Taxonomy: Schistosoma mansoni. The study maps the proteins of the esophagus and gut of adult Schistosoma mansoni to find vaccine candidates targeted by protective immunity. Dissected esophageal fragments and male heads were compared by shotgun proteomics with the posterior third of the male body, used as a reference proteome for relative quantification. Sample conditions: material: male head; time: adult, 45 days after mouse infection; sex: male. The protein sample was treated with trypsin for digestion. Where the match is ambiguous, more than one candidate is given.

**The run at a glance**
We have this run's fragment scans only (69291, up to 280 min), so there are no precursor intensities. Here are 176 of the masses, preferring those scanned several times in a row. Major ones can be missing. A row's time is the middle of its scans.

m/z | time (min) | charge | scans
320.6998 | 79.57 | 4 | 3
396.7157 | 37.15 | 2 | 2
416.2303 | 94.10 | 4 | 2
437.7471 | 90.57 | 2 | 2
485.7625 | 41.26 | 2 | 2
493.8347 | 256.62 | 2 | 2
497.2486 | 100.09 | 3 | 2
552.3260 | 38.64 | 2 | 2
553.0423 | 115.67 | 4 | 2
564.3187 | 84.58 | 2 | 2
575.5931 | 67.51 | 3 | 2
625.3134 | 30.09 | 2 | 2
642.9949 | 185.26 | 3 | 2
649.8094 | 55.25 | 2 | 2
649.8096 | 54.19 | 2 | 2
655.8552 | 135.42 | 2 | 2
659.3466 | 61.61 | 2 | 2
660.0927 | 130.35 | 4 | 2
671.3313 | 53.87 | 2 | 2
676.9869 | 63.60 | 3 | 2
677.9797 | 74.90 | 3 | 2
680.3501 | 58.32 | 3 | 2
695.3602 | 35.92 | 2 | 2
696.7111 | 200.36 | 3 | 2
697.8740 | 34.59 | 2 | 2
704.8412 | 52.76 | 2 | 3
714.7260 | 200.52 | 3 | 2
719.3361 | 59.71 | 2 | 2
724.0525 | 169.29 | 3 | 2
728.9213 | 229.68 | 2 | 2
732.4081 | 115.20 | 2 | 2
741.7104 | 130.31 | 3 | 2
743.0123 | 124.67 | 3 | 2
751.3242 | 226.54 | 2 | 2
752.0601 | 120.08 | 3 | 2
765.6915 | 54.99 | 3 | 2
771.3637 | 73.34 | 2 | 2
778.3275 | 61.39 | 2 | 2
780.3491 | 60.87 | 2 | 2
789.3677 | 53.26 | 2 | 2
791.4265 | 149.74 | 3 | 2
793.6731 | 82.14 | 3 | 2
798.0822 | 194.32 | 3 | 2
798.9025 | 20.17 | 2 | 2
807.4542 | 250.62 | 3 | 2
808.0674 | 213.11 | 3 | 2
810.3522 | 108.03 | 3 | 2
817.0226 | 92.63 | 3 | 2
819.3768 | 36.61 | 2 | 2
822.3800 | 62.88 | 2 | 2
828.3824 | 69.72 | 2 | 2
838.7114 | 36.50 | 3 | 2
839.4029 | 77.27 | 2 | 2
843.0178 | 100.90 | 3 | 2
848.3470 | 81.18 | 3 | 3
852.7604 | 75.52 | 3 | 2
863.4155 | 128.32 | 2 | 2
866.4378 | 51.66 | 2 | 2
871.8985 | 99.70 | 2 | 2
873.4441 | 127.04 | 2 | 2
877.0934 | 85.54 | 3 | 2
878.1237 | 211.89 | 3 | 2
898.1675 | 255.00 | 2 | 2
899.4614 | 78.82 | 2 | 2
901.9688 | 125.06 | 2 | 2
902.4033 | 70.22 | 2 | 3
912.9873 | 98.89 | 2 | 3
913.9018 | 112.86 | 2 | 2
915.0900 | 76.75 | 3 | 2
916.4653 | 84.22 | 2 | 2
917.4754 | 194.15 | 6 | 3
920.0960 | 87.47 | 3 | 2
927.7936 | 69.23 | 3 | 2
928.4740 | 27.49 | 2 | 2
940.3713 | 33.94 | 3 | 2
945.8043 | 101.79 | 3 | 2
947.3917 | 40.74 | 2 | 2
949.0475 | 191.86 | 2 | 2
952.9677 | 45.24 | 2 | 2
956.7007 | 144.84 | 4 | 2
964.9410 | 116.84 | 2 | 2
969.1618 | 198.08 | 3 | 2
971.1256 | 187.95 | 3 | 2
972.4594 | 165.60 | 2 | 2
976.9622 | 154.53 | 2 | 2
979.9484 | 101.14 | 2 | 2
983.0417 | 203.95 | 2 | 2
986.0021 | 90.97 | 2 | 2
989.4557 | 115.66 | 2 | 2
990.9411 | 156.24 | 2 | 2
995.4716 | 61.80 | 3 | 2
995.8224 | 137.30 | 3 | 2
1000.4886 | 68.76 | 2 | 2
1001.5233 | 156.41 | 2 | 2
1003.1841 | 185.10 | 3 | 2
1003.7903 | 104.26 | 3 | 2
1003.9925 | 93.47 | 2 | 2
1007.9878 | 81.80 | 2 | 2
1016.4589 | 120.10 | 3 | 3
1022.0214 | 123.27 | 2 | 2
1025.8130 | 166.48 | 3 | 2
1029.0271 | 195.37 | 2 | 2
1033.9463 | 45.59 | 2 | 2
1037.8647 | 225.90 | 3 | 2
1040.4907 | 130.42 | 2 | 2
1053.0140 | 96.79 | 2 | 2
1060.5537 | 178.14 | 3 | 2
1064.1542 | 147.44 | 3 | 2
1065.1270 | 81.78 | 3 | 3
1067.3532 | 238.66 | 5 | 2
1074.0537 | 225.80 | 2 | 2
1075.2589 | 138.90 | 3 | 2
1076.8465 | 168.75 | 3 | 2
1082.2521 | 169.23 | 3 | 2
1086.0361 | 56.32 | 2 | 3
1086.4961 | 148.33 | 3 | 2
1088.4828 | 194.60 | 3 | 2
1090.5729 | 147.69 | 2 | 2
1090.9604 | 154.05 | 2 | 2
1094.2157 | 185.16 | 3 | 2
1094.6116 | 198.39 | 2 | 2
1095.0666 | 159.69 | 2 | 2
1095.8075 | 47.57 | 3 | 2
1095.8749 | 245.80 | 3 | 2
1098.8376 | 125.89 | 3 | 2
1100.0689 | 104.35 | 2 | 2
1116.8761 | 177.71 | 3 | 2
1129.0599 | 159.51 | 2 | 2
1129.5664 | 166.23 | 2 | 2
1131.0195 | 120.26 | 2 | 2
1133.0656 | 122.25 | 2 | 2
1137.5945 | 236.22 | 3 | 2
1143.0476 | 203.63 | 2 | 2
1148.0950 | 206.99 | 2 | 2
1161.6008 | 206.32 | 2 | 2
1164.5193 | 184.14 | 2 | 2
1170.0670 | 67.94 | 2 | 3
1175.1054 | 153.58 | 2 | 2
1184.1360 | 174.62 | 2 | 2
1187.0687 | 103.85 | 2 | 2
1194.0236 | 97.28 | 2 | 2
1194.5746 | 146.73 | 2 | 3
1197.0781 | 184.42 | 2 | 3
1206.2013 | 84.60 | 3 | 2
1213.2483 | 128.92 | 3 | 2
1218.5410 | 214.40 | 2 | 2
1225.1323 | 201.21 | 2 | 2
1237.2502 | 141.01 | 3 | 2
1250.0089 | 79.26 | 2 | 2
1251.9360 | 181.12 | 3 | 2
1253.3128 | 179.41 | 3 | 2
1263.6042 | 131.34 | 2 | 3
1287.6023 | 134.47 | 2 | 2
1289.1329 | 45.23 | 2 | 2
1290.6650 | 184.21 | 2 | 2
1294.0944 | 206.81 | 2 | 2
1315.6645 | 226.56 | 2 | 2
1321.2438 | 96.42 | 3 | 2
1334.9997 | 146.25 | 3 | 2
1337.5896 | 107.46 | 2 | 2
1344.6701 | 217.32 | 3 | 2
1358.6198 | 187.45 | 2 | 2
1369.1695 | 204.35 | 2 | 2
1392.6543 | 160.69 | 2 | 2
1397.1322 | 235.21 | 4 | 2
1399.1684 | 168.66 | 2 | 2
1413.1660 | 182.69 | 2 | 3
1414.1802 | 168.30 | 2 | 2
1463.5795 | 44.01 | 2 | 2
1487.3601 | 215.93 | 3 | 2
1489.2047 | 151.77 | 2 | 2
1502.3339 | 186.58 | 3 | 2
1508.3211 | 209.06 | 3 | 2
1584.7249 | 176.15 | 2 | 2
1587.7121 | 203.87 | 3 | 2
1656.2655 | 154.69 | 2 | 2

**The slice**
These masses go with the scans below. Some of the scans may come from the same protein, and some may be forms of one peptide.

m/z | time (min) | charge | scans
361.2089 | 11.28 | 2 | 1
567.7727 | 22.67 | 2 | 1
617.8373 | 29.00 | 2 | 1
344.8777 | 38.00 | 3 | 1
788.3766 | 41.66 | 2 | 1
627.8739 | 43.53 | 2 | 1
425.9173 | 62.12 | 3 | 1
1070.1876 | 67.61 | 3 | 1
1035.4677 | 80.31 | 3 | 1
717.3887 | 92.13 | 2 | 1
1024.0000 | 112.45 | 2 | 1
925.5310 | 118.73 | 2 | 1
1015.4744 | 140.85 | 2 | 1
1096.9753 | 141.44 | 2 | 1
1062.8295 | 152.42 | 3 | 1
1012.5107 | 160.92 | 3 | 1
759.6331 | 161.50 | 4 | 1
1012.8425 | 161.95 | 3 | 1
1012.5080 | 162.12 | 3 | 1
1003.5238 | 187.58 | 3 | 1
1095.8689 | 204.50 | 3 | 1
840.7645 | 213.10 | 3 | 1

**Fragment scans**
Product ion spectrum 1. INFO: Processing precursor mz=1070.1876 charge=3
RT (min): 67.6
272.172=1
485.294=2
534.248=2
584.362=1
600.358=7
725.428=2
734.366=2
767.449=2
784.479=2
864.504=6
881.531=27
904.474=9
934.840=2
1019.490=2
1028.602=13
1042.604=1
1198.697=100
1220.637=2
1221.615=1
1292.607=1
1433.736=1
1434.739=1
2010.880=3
Marked peaks: no assignments
Proposed peptide: not identified

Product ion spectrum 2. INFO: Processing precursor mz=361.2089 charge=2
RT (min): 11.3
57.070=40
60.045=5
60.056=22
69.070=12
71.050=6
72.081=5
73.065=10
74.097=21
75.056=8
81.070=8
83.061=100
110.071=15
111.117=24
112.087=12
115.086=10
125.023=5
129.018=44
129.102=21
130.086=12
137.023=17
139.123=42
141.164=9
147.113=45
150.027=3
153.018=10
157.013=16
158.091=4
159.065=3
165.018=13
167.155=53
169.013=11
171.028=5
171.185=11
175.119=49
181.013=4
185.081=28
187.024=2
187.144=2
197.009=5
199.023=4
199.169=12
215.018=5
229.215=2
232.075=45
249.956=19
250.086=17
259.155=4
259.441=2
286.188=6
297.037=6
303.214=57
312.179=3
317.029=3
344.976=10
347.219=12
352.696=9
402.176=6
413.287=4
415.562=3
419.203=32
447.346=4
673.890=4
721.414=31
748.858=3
Marked peaks: no assignments
Proposed peptide: no confident match

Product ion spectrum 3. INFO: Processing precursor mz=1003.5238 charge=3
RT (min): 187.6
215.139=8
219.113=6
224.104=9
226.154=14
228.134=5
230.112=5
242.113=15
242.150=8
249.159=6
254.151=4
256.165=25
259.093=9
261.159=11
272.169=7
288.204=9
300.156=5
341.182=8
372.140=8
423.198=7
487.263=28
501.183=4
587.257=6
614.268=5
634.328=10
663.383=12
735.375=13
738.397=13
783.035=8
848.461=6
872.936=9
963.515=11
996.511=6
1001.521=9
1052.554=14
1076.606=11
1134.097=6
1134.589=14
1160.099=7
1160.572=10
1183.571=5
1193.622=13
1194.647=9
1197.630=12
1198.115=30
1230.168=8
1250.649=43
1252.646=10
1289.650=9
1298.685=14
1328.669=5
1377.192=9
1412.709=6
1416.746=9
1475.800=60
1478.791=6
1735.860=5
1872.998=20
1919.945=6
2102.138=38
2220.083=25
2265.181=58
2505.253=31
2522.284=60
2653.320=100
Marked peaks: 487.263 = y4; 634.328 = y5; 735.375 = y6; 848.461 = y7; 1193.622 = y10; 1250.649 = y11; 1475.800 = y13; 738.397 = y13 2+; 1919.945 = y17; 1289.650 = y23 2+; 242.113 = b3-H2O; 341.182 = b4-H2O; 1252.646 = b24-NH3 2+; 300.156 = internal-VEA
Proposed peptide: ASTVAFLVVEAADEEPKGPTFLTFPQSR selected as M+1
Estimated probability: 90%

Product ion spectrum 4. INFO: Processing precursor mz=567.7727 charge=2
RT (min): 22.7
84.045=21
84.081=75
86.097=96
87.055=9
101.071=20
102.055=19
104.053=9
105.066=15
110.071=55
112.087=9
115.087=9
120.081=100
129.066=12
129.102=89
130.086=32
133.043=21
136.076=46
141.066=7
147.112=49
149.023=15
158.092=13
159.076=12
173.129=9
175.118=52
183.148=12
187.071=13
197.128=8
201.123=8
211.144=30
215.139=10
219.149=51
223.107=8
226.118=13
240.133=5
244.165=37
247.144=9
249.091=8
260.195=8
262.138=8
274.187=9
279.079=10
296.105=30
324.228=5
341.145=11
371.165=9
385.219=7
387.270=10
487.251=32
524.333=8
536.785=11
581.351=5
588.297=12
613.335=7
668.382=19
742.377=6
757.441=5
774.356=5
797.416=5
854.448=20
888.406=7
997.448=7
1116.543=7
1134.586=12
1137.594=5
Marked peaks: 147.112 = y1; 262.138 = y2; 487.251 = y4; 588.297 = y5; 774.356 = y7; 888.406 = y8; 247.144 = b2; 129.102 = y1-H2O; 130.086 = y1-NH3; 219.149 = a2; 341.145 = internal-PQD; 84.045 = imm(Q-NH3); 84.081 = imm(K-NH3); 87.055 = imm(N); 101.071 = imm(Q); 120.081 = imm(F)
Proposed peptide: FVNADTPQDK
Estimated probability: 99%

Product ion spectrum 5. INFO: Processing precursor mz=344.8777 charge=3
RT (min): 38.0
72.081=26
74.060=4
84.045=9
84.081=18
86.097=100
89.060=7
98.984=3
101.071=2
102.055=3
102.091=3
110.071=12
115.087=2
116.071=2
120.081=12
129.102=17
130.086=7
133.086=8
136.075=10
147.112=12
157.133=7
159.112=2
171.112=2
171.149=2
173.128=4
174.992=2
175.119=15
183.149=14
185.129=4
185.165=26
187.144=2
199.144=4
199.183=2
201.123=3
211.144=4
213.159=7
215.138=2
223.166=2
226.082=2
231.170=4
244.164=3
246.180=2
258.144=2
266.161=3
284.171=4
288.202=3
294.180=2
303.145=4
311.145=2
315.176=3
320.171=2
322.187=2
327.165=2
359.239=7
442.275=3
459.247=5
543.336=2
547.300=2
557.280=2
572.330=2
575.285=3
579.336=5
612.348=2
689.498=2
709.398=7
Marked peaks: 147.112 = y1; 74.060 = y1 2+; 284.171 = y2; 612.348 = y5; 709.398 = y6; 211.144 = b2; 129.102 = y1-H2O; 130.086 = y1-NH3; 266.161 = y2-H2O; 183.149 = a2; 327.165 = internal-PTQ; 72.081 = imm(V); 84.045 = imm(Q-NH3); 84.081 = imm(K-NH3); 86.097 = imm(L/I); 101.071 = imm(Q); 110.071 = imm(H)
Proposed peptide: IPLPTQVHK
Estimated probability: 99%

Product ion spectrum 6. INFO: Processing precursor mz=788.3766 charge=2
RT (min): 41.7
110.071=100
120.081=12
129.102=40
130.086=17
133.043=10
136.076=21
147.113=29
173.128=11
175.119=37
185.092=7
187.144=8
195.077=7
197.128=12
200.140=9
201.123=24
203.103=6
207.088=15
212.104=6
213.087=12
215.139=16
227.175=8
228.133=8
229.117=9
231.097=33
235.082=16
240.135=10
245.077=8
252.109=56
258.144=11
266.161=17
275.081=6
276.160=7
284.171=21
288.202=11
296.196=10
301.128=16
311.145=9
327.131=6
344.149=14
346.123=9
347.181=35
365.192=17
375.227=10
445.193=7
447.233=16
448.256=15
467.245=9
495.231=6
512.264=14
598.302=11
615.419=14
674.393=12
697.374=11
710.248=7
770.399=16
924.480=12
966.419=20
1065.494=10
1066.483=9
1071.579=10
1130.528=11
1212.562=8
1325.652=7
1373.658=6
Marked peaks: 147.113 = y1; 276.160 = y2; 375.227 = y3; 1071.579 = y9; 231.097 = b2; 129.102 = y1-H2O; 130.086 = y1-NH3; 258.144 = y2-H2O; 213.087 = b2-H2O; 327.131 = b4-H2O; 203.103 = a2; 275.081 = internal-GGC[Carbamidomethyl]; 598.302 = internal-PVTHY; 110.071 = imm(H); 133.043 = imm(C(cam)); 136.076 = imm(Y)
Proposed peptide: ETGGC[Carbamidomethyl]PVTHYVVEK
Estimated probability: 90%
Further peaks fit a co-eluting peptide: HNLFVSSTEDYHK (2+), giving 252.109 = b2; 284.171 = y2; 365.192 = b3; 447.233 = y3; 512.264 = b4; 966.419 = y8

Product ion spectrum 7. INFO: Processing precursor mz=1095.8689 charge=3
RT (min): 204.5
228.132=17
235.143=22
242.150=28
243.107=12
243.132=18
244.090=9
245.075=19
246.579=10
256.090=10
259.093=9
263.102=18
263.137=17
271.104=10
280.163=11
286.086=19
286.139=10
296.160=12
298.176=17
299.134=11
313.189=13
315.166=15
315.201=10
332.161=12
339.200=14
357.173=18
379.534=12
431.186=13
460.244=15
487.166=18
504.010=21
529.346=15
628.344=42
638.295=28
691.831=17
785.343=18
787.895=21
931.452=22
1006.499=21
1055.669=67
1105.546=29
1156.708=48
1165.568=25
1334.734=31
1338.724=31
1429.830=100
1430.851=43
Marked peaks: no assignments
Proposed peptide: no reliable match

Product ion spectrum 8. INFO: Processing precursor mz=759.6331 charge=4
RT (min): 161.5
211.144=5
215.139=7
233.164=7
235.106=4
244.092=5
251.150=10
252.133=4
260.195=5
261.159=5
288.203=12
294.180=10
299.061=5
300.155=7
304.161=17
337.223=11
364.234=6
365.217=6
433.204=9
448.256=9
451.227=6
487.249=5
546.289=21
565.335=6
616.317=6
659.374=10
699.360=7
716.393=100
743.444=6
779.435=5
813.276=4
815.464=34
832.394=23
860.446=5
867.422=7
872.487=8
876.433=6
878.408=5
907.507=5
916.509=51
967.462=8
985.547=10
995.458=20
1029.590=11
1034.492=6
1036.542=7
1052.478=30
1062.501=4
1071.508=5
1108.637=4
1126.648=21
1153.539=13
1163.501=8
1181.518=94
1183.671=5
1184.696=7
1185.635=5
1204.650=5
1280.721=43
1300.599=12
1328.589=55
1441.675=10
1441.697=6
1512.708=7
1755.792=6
Marked peaks: 304.161 = y2; 433.204 = y3; 546.289 = y4; 659.374 = y5; 716.393 = y6; 815.464 = y7; 916.509 = y8; 1029.590 = y9; 1126.648 = y10; 1183.671 = y11; 1280.721 = y12; 251.150 = b2; 364.234 = b3; 616.317 = b5; 832.394 = b7; 995.458 = b8; 1052.478 = b9; 1181.518 = b10; 1328.589 = b11; 1441.675 = b12; 1512.708 = b13; 1755.792 = b15; 878.408 = b15 2+; 1108.637 = y10-H2O; 699.360 = b6-H2O; 1163.501 = b10-H2O; 967.462 = a8; 1300.599 = a11; 211.144 = internal-PL; 215.139 = internal-LT; 233.164 = internal-FL-CO; 244.092 = internal-NE; 252.133 = internal-PGP; 261.159 = internal-FL; 365.217 = internal-PGPL; 565.335 = internal-PGPLTV
Proposed peptide: LHLHDTDYGEFLANEPGPLTVGIIEER
Estimated probability: 99%

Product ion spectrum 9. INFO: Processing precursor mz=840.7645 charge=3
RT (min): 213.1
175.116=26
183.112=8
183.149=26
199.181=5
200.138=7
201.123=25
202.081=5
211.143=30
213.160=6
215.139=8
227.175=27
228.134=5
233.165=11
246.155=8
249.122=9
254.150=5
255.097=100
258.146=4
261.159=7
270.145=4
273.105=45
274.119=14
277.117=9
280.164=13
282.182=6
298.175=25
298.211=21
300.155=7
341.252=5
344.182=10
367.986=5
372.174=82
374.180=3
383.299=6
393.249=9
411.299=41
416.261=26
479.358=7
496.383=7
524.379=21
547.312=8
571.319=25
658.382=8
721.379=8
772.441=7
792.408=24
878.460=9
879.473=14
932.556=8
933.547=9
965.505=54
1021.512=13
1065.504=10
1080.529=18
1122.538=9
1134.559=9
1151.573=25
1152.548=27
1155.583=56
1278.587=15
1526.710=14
Marked peaks: 175.116 = y1; 246.155 = y2; 416.261 = y4; 658.382 = y6; 878.460 = y8; 965.505 = y9; 1080.529 = y10; 1151.573 = y11; 1526.710 = y14; 273.105 = b2; 372.174 = b3; 1134.559 = y11-NH3; 255.097 = b2-H2O; 344.182 = a3; 183.112 = internal-IS-H2O; 183.149 = internal-LP-CO; 201.123 = internal-IS; 211.143 = internal-LP; 213.160 = internal-VL; 280.164 = internal-PIS-H2O; 298.175 = internal-PIS; 300.155 = internal-LEG
Proposed peptide: [Acetyl]-TEVLPISLVNFNADSGYLEGLAR
Estimated probability: 90%

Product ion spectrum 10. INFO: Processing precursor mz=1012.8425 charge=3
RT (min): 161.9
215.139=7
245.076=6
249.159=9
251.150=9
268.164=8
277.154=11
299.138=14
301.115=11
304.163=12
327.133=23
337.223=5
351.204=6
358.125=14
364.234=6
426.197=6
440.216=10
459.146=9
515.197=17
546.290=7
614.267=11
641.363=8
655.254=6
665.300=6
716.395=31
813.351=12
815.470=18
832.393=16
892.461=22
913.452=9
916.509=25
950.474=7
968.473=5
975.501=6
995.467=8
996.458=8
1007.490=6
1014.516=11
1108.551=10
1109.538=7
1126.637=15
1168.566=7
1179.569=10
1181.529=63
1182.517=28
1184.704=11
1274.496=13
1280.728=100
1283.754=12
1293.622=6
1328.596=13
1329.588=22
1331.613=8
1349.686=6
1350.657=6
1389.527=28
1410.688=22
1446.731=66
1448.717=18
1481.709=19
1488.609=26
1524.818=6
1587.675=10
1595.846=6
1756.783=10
Compared with scan 8, this peptide measures about 1.00 Da heavier. Recurring here: that scan's b11, y2, y4, y6, y7, y8, y10 and y12. Shifted by that mass: scan 8's b15 to 1756.783.
Marked peaks: 304.163 = y2; 546.290 = y4; 716.395 = y6; 815.470 = y7; 916.509 = y8; 1126.637 = y10; 1280.728 = y12; 1524.818 = y14; 1595.846 = y15; 251.150 = b2; 364.234 = b3; 832.393 = b7; 995.467 = b8; 1181.529 = b10; 1328.596 = b11; 1756.783 = b15; 641.363 = y5-H2O; 1293.622 = b24-H2O 2+
Proposed peptide: LHLHDTDYGEFLAN[Deamidated]EPGPLTVGIIEER
Estimated probability: 75%
Also possible: LHLHDTDYGEFLANEPGPLTVGIIEER selected as M+1 20%
Either deamidation, or the instrument picked a heavier isotope.

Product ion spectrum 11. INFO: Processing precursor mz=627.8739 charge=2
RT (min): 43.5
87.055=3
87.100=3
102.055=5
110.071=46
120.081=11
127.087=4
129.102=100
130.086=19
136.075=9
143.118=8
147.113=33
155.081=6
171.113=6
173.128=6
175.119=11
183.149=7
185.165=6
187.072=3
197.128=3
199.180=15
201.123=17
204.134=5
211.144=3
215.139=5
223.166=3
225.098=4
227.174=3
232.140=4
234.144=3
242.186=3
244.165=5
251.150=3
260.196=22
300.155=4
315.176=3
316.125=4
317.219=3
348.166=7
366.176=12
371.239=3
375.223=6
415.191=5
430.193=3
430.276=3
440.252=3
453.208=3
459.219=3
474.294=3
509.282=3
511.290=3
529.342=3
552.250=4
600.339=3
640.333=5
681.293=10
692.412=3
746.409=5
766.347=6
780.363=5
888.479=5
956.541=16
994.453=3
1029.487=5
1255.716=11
Marked peaks: 147.113 = y1; 204.134 = y2; 317.219 = y3; 746.409 = y7; 956.541 = y9; 171.113 = b2; 129.102 = y1-H2O; 130.086 = y1-NH3; 143.118 = a2; 102.055 = imm(E)
Proposed peptide: GLKPITQAELGK
Estimated probability: 99%

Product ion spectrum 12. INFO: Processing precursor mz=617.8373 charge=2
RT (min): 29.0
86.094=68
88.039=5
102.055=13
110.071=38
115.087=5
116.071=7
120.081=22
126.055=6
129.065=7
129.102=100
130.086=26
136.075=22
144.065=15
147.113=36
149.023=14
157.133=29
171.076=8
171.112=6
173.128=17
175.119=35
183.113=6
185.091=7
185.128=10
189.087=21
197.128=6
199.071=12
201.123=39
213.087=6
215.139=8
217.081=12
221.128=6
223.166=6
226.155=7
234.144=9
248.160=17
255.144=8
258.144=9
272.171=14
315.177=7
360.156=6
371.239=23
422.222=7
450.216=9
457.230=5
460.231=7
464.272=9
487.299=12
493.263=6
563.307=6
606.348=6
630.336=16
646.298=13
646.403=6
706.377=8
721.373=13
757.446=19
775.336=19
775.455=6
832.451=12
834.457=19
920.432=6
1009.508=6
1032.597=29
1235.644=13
Marked peaks: 147.113 = y1; 248.160 = y2; 706.377 = y6; 226.155 = b2; 129.102 = y1-H2O; 130.086 = y1-NH3; 88.039 = imm(D); 120.081 = imm(F)
Proposed peptide: KPTTTPDFVTK
Estimated probability: 90%

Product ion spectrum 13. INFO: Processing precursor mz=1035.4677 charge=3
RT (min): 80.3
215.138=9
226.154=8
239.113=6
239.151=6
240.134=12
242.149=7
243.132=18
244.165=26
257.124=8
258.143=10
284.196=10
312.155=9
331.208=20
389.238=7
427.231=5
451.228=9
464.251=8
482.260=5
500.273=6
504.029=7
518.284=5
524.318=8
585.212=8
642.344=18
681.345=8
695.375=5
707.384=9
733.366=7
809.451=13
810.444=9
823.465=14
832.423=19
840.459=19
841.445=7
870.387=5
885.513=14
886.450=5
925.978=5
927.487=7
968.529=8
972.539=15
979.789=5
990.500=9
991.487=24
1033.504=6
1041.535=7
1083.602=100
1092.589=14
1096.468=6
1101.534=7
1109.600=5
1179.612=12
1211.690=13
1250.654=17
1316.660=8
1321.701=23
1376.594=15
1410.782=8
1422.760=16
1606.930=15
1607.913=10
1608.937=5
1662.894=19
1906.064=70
Marked peaks: no assignments
Proposed peptide: no reliable match

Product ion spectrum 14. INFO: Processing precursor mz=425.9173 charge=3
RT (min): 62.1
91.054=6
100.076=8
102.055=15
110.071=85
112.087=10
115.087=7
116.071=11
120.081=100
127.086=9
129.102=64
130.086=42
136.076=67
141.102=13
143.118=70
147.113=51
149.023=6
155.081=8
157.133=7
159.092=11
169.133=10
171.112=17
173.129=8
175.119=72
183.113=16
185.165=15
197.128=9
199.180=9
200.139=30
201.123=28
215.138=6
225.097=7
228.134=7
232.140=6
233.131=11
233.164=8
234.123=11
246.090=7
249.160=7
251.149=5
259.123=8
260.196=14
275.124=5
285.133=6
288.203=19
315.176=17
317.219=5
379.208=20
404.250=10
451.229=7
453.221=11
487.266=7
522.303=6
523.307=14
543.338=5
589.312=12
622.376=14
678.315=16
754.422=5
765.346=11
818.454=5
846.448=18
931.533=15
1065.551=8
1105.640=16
Marked peaks: 147.113 = y1; 260.196 = y2; 317.219 = y3; 404.250 = y4; 1105.640 = y10; 171.112 = b2; 129.102 = y1-H2O; 130.086 = y1-NH3; 143.118 = a2; 112.087 = imm(R-NH3); 120.081 = imm(F)
Proposed peptide: AVSRPTFISGLK
Estimated probability: 90%

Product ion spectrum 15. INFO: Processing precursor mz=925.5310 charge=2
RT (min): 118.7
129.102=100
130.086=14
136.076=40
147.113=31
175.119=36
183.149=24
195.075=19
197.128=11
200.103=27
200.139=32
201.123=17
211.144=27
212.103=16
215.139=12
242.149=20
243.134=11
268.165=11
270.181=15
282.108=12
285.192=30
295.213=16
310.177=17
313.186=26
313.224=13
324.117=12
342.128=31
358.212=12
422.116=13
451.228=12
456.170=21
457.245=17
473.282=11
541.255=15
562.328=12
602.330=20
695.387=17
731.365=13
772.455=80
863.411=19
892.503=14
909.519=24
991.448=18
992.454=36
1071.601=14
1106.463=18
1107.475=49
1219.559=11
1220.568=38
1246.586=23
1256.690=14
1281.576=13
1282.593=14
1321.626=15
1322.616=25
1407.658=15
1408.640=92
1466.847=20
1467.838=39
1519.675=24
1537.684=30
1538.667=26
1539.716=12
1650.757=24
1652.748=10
Marked peaks: 147.113 = y1; 562.328 = y5; 772.455 = y7; 909.519 = y8; 1256.690 = y11; 1466.847 = y13; 200.103 = b3; 313.186 = b4; 129.102 = y1-H2O; 130.086 = y1-NH3; 892.503 = y8-NH3; 285.192 = a4
Proposed peptide: AAGLAPLFTVHPISQTVK
Estimated probability: 90%
Further peaks fit a co-eluting peptide: AKLESTLDEMEENLAR (2+), giving 175.119 = y1; 200.139 = b2; 313.224 = b3; 473.282 = y4; 731.365 = y6; 991.448 = y8; 1219.559 = y10

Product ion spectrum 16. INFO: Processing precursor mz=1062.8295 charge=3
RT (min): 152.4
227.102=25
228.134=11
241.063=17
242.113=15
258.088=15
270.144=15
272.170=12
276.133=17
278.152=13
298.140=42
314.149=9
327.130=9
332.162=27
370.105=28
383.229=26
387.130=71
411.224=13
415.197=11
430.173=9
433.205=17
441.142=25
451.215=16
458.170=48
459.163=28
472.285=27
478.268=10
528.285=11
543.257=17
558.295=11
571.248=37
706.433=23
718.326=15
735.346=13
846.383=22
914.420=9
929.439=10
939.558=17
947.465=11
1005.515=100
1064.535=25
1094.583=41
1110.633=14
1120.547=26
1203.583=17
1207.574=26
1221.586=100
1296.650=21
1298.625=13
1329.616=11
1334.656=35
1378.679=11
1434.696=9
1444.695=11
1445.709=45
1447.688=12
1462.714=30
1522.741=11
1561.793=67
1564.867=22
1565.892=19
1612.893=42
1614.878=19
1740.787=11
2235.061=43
Marked peaks: no assignments
Proposed peptide: none found

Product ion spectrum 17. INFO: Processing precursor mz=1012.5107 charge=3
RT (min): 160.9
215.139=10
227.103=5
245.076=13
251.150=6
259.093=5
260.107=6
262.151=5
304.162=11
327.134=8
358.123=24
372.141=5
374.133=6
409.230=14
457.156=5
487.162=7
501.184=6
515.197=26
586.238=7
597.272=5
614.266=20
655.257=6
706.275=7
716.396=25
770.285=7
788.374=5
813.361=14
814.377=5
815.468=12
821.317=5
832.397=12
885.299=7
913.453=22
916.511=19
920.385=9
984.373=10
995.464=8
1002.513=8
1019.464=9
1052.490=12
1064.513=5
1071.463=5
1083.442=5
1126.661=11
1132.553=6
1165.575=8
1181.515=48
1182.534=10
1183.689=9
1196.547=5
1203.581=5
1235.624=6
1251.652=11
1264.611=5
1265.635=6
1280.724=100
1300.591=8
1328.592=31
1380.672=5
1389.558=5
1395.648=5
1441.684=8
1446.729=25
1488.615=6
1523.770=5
Same neutral mass as scan 8, at another charge. Recurring here: that scan's b12, y2, y6, y7, y8, y10, y11 and y12.
Marked peaks: 304.162 = y2; 716.396 = y6; 815.468 = y7; 916.511 = y8; 1126.661 = y10; 1183.689 = y11; 1280.724 = y12; 251.150 = b2; 832.397 = b7; 995.464 = b8; 1052.490 = b9; 1181.515 = b10; 1328.592 = b11; 1441.684 = b12; 814.377 = b7-H2O; 227.103 = internal-EP; 259.093 = internal-EE
Proposed peptide: LHLHDTDYGEFLANEPGPLTVGIIEER
Estimated probability: 99%
Further peaks fit a co-eluting peptide: TIDSLLDVTYLTYDPHR (2+), giving 215.139 = b2; 409.230 = y3; 788.374 = y6; 1064.513 = y8; 1165.575 = y9

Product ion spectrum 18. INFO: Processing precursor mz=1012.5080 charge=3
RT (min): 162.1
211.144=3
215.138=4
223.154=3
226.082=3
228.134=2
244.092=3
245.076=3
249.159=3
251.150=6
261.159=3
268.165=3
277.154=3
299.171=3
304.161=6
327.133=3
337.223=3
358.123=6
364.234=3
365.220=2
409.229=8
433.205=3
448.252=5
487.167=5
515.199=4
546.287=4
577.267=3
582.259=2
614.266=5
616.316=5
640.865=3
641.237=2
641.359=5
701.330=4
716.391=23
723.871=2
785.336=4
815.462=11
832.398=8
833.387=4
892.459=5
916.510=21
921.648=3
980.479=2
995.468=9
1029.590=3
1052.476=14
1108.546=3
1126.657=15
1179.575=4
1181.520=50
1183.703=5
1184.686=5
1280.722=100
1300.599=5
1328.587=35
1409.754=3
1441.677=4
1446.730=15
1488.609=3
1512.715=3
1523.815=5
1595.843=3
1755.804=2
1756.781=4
The same neutral mass as scan 8, in a different charge state. The peaks in common include that scan's y3, y4, y6, y7, y8, y9, y10 and y12.
Marked peaks: 304.161 = y2; 433.205 = y3; 546.287 = y4; 716.391 = y6; 815.462 = y7; 916.510 = y8; 1029.590 = y9; 1126.657 = y10; 1280.722 = y12; 640.865 = y12 2+; 1409.754 = y13; 1523.815 = y14; 251.150 = b2; 364.234 = b3; 616.316 = b5; 832.398 = b7; 995.468 = b8; 1052.476 = b9; 1181.520 = b10; 1328.587 = b11; 1441.677 = b12; 1512.715 = b13; 1755.804 = b15; 641.359 = y5-H2O; 582.259 = b10-H2O 2+; 223.154 = a2; 1300.599 = a11; 211.144 = internal-PL; 215.138 = internal-LT; 226.082 = internal-NE-H2O; 244.092 = internal-NE; 261.159 = internal-FL; 268.165 = internal-GPL; 299.171 = internal-LAN; 365.220 = internal-PGPL
Proposed peptide: LHLHDTDYGEFLANEPGPLTVGIIEER
Estimated probability: 99%

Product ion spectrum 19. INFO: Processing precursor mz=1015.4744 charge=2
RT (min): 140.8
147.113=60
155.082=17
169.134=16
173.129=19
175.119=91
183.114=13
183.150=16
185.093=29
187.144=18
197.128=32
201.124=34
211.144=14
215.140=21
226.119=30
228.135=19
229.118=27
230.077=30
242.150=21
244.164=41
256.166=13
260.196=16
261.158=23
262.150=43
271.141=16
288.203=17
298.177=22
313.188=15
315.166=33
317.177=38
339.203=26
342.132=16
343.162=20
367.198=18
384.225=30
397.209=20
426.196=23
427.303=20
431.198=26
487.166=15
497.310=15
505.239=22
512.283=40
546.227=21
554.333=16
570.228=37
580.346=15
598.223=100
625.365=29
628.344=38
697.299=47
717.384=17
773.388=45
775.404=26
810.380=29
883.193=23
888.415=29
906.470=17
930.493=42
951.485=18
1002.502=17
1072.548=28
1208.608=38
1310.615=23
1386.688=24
Marked peaks: 147.113 = y1; 260.196 = y2; 598.223 = b5; 697.299 = b6; 810.380 = b7; 155.082 = a2; 570.228 = a5
Proposed peptide: [Gln->pyro-Glu]-QADYHVLVQC[Carbamidomethyl]ETLDDLK
Estimated probability: 90%

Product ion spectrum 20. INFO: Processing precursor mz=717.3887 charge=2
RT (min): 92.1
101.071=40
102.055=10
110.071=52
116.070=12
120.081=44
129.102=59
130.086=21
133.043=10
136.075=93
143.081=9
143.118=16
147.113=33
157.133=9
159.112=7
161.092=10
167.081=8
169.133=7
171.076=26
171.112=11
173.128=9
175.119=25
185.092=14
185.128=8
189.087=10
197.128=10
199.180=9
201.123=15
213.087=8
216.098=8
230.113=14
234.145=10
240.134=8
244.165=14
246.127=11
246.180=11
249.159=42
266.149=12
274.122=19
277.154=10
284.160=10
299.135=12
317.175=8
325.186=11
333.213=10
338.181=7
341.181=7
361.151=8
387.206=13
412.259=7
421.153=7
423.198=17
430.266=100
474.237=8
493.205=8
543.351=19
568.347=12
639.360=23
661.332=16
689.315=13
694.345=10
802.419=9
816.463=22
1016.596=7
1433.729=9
Marked peaks: 147.113 = y1; 246.180 = y2; 333.213 = y3; 430.266 = y4; 543.351 = y5; 816.463 = y7; 189.087 = b2; 129.102 = y1-H2O; 130.086 = y1-NH3; 412.259 = y4-H2O; 171.076 = b2-H2O; 299.135 = b3-H2O; 161.092 = a2; 266.149 = internal-PSV-H2O; 284.160 = internal-PSV; 361.151 = internal-SIC[Carbamidomethyl]; 387.206 = internal-IC[Carbamidomethyl]I; 474.237 = internal-SIC[Carbamidomethyl]I; 101.071 = imm(Q); 133.043 = imm(C(cam))
Proposed peptide: STQTSIC[Carbamidomethyl]ILPSVK
Estimated probability: 99%

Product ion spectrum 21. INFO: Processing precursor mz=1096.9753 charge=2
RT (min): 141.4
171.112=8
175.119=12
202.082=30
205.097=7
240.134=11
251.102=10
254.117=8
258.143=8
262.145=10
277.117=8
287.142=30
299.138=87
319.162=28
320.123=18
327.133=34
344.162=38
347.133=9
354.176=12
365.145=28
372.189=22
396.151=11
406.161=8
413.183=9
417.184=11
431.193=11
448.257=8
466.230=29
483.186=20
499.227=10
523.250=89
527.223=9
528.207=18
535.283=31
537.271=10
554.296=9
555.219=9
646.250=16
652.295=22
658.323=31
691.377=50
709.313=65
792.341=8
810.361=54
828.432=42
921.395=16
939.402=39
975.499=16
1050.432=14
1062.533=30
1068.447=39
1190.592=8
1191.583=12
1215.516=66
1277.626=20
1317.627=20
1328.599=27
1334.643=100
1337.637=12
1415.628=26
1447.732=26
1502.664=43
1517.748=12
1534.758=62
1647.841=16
Marked peaks: 319.162 = y3; 466.230 = y4; 523.250 = y5; 652.295 = y6; 709.313 = y7; 810.361 = y8; 939.402 = y9; 1068.447 = y10; 1215.516 = y11; 1328.599 = y12; 1415.628 = y13; 1502.664 = y14; 327.133 = b2; 528.207 = b4; 921.395 = y9-H2O; 1050.432 = y10-H2O; 396.151 = b3-H2O; 299.138 = a2; 202.082 = internal-SN; 205.097 = internal-GF; 251.102 = internal-YS; 277.117 = internal-FE; 320.123 = internal-FGD; 347.133 = internal-YSN-H2O; 365.145 = internal-YSN; 406.161 = internal-FEE
Proposed peptide: YYSNYSSLFEETGEGFGDK
Estimated probability: 90%

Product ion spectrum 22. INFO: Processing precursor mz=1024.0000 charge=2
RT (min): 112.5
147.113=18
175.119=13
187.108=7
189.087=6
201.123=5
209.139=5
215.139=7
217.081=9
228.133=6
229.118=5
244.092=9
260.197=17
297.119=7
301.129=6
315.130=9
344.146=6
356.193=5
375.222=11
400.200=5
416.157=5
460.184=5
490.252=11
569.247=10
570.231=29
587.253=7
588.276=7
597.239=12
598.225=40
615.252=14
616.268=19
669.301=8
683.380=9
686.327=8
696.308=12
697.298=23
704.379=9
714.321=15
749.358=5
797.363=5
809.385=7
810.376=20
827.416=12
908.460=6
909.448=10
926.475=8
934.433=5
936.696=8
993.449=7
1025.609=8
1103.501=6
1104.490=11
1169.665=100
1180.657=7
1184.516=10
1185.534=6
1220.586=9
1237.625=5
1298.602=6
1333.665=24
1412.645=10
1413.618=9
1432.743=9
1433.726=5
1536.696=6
Against scan 19, the neutral mass is about 17.05 Da heavier. Shared peaks include that scan's y1 and y2. Shifted by that mass: that scan's b7 to 827.416.
Marked peaks: 147.113 = y1; 260.197 = y2; 375.222 = y3; 490.252 = y4; 704.379 = y6; 993.449 = y8; 1220.586 = y10; 1333.665 = y11; 1432.743 = y12; 315.130 = b3; 615.252 = b5; 714.321 = b6; 827.416 = b7; 926.475 = b8; 1103.501 = y9-H2O; 1104.490 = y9-NH3; 297.119 = b3-H2O; 460.184 = b4-H2O; 597.239 = b5-H2O; 598.225 = b5-NH3; 696.308 = b6-H2O; 697.298 = b6-NH3; 809.385 = b7-H2O; 810.376 = b7-NH3; 908.460 = b8-H2O; 909.448 = b8-NH3; 587.253 = a5; 686.327 = a6; 201.123 = internal-LD-CO; 215.139 = internal-TL; 228.133 = internal-VQ; 229.118 = internal-LD; 301.129 = internal-YH; 344.146 = internal-LDD; 400.200 = internal-YHV; 416.157 = internal-DYH
Proposed peptide: QADYHVLVQC[Carbamidomethyl]ETLDDLK
Estimated probability: 90%

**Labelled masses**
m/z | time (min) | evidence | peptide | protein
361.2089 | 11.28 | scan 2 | not assigned | -
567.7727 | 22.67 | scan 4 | FVNADTPQDK | non-specific serine/threonine protein kinase (A0A5K4ELN3)
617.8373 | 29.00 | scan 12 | KPTTTPDFVTK | non-specific serine/threonine protein kinase (A0A5K4ELN3)
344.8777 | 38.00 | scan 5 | IPLPTQVHK | non-specific serine/threonine protein kinase (A0A5K4ELN3)
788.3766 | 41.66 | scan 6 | ETGGC[Carbamidomethyl]PVTHYVVEK | non-specific serine/threonine protein kinase (A0A5K4ELN3)
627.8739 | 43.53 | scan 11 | GLKPITQAELGK | non-specific serine/threonine protein kinase (A0A5K4ELN3)
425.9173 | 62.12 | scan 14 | AVSRPTFISGLK | non-specific serine/threonine protein kinase (A0A5K4ELN3)
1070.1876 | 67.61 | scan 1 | not assigned | -
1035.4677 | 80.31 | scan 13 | not assigned | -
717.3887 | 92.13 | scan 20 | STQTSIC[Carbamidomethyl]ILPSVK | non-specific serine/threonine protein kinase (A0A5K4ELN3)
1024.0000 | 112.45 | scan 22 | QADYHVLVQC[Carbamidomethyl]ETLDDLK | V-type proton ATPase subunit (A0A3Q0KI67)
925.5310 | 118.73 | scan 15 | AAGLAPLFTVHPISQTVK | non-specific serine/threonine protein kinase (A0A5K4ELN3)
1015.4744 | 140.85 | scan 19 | [Gln->pyro-Glu]-QADYHVLVQC[Carbamidomethyl]ETLDDLK | V-type proton ATPase subunit (A0A3Q0KI67)
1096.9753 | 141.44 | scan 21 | YYSNYSSLFEETGEGFGDK | V-type proton ATPase subunit (A0A3Q0KI67)
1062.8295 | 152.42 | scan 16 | not assigned | -
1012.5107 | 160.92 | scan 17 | LHLHDTDYGEFLANEPGPLTVGIIEER | V-type proton ATPase subunit (A0A3Q0KI67)
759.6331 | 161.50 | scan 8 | LHLHDTDYGEFLANEPGPLTVGIIEER | V-type proton ATPase subunit (A0A3Q0KI67)
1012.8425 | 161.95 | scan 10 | LHLHDTDYGEFLAN[Deamidated]EPGPLTVGIIEER (uncertain) | V-type proton ATPase subunit (A0A3Q0KI67)
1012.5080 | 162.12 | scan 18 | LHLHDTDYGEFLANEPGPLTVGIIEER | V-type proton ATPase subunit (A0A3Q0KI67)
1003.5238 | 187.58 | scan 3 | ASTVAFLVVEAADEEPKGPTFLTFPQSR selected as M+1 | non-specific serine/threonine protein kinase (A0A5K4ELN3)
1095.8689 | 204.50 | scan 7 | not assigned | -
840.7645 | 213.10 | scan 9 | [Acetyl]-TEVLPISLVNFNADSGYLEGLAR | V-type proton ATPase subunit (A0A3Q0KI67)

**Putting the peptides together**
- Scans 3, 4, 5, 6, 11, 12, 14, 15 and 20: 9 peptides of non-specific serine/threonine protein kinase (A0A5K4ELN3). These scans cover residues 4416-4429, 4692-4702, 5085-5096, 5408-5416, 5454-5463, 6060-6071, 6186-6203, 6270-6297 and 6338-6350 of its 6393 residues.
- Scans 8, 9, 10, 17, 18, 19, 21 and 22: 4 peptides of V-type proton ATPase subunit (A0A3Q0KI67). These scans cover residues 2-24, 33-76 and 273-291 of its 354 residues.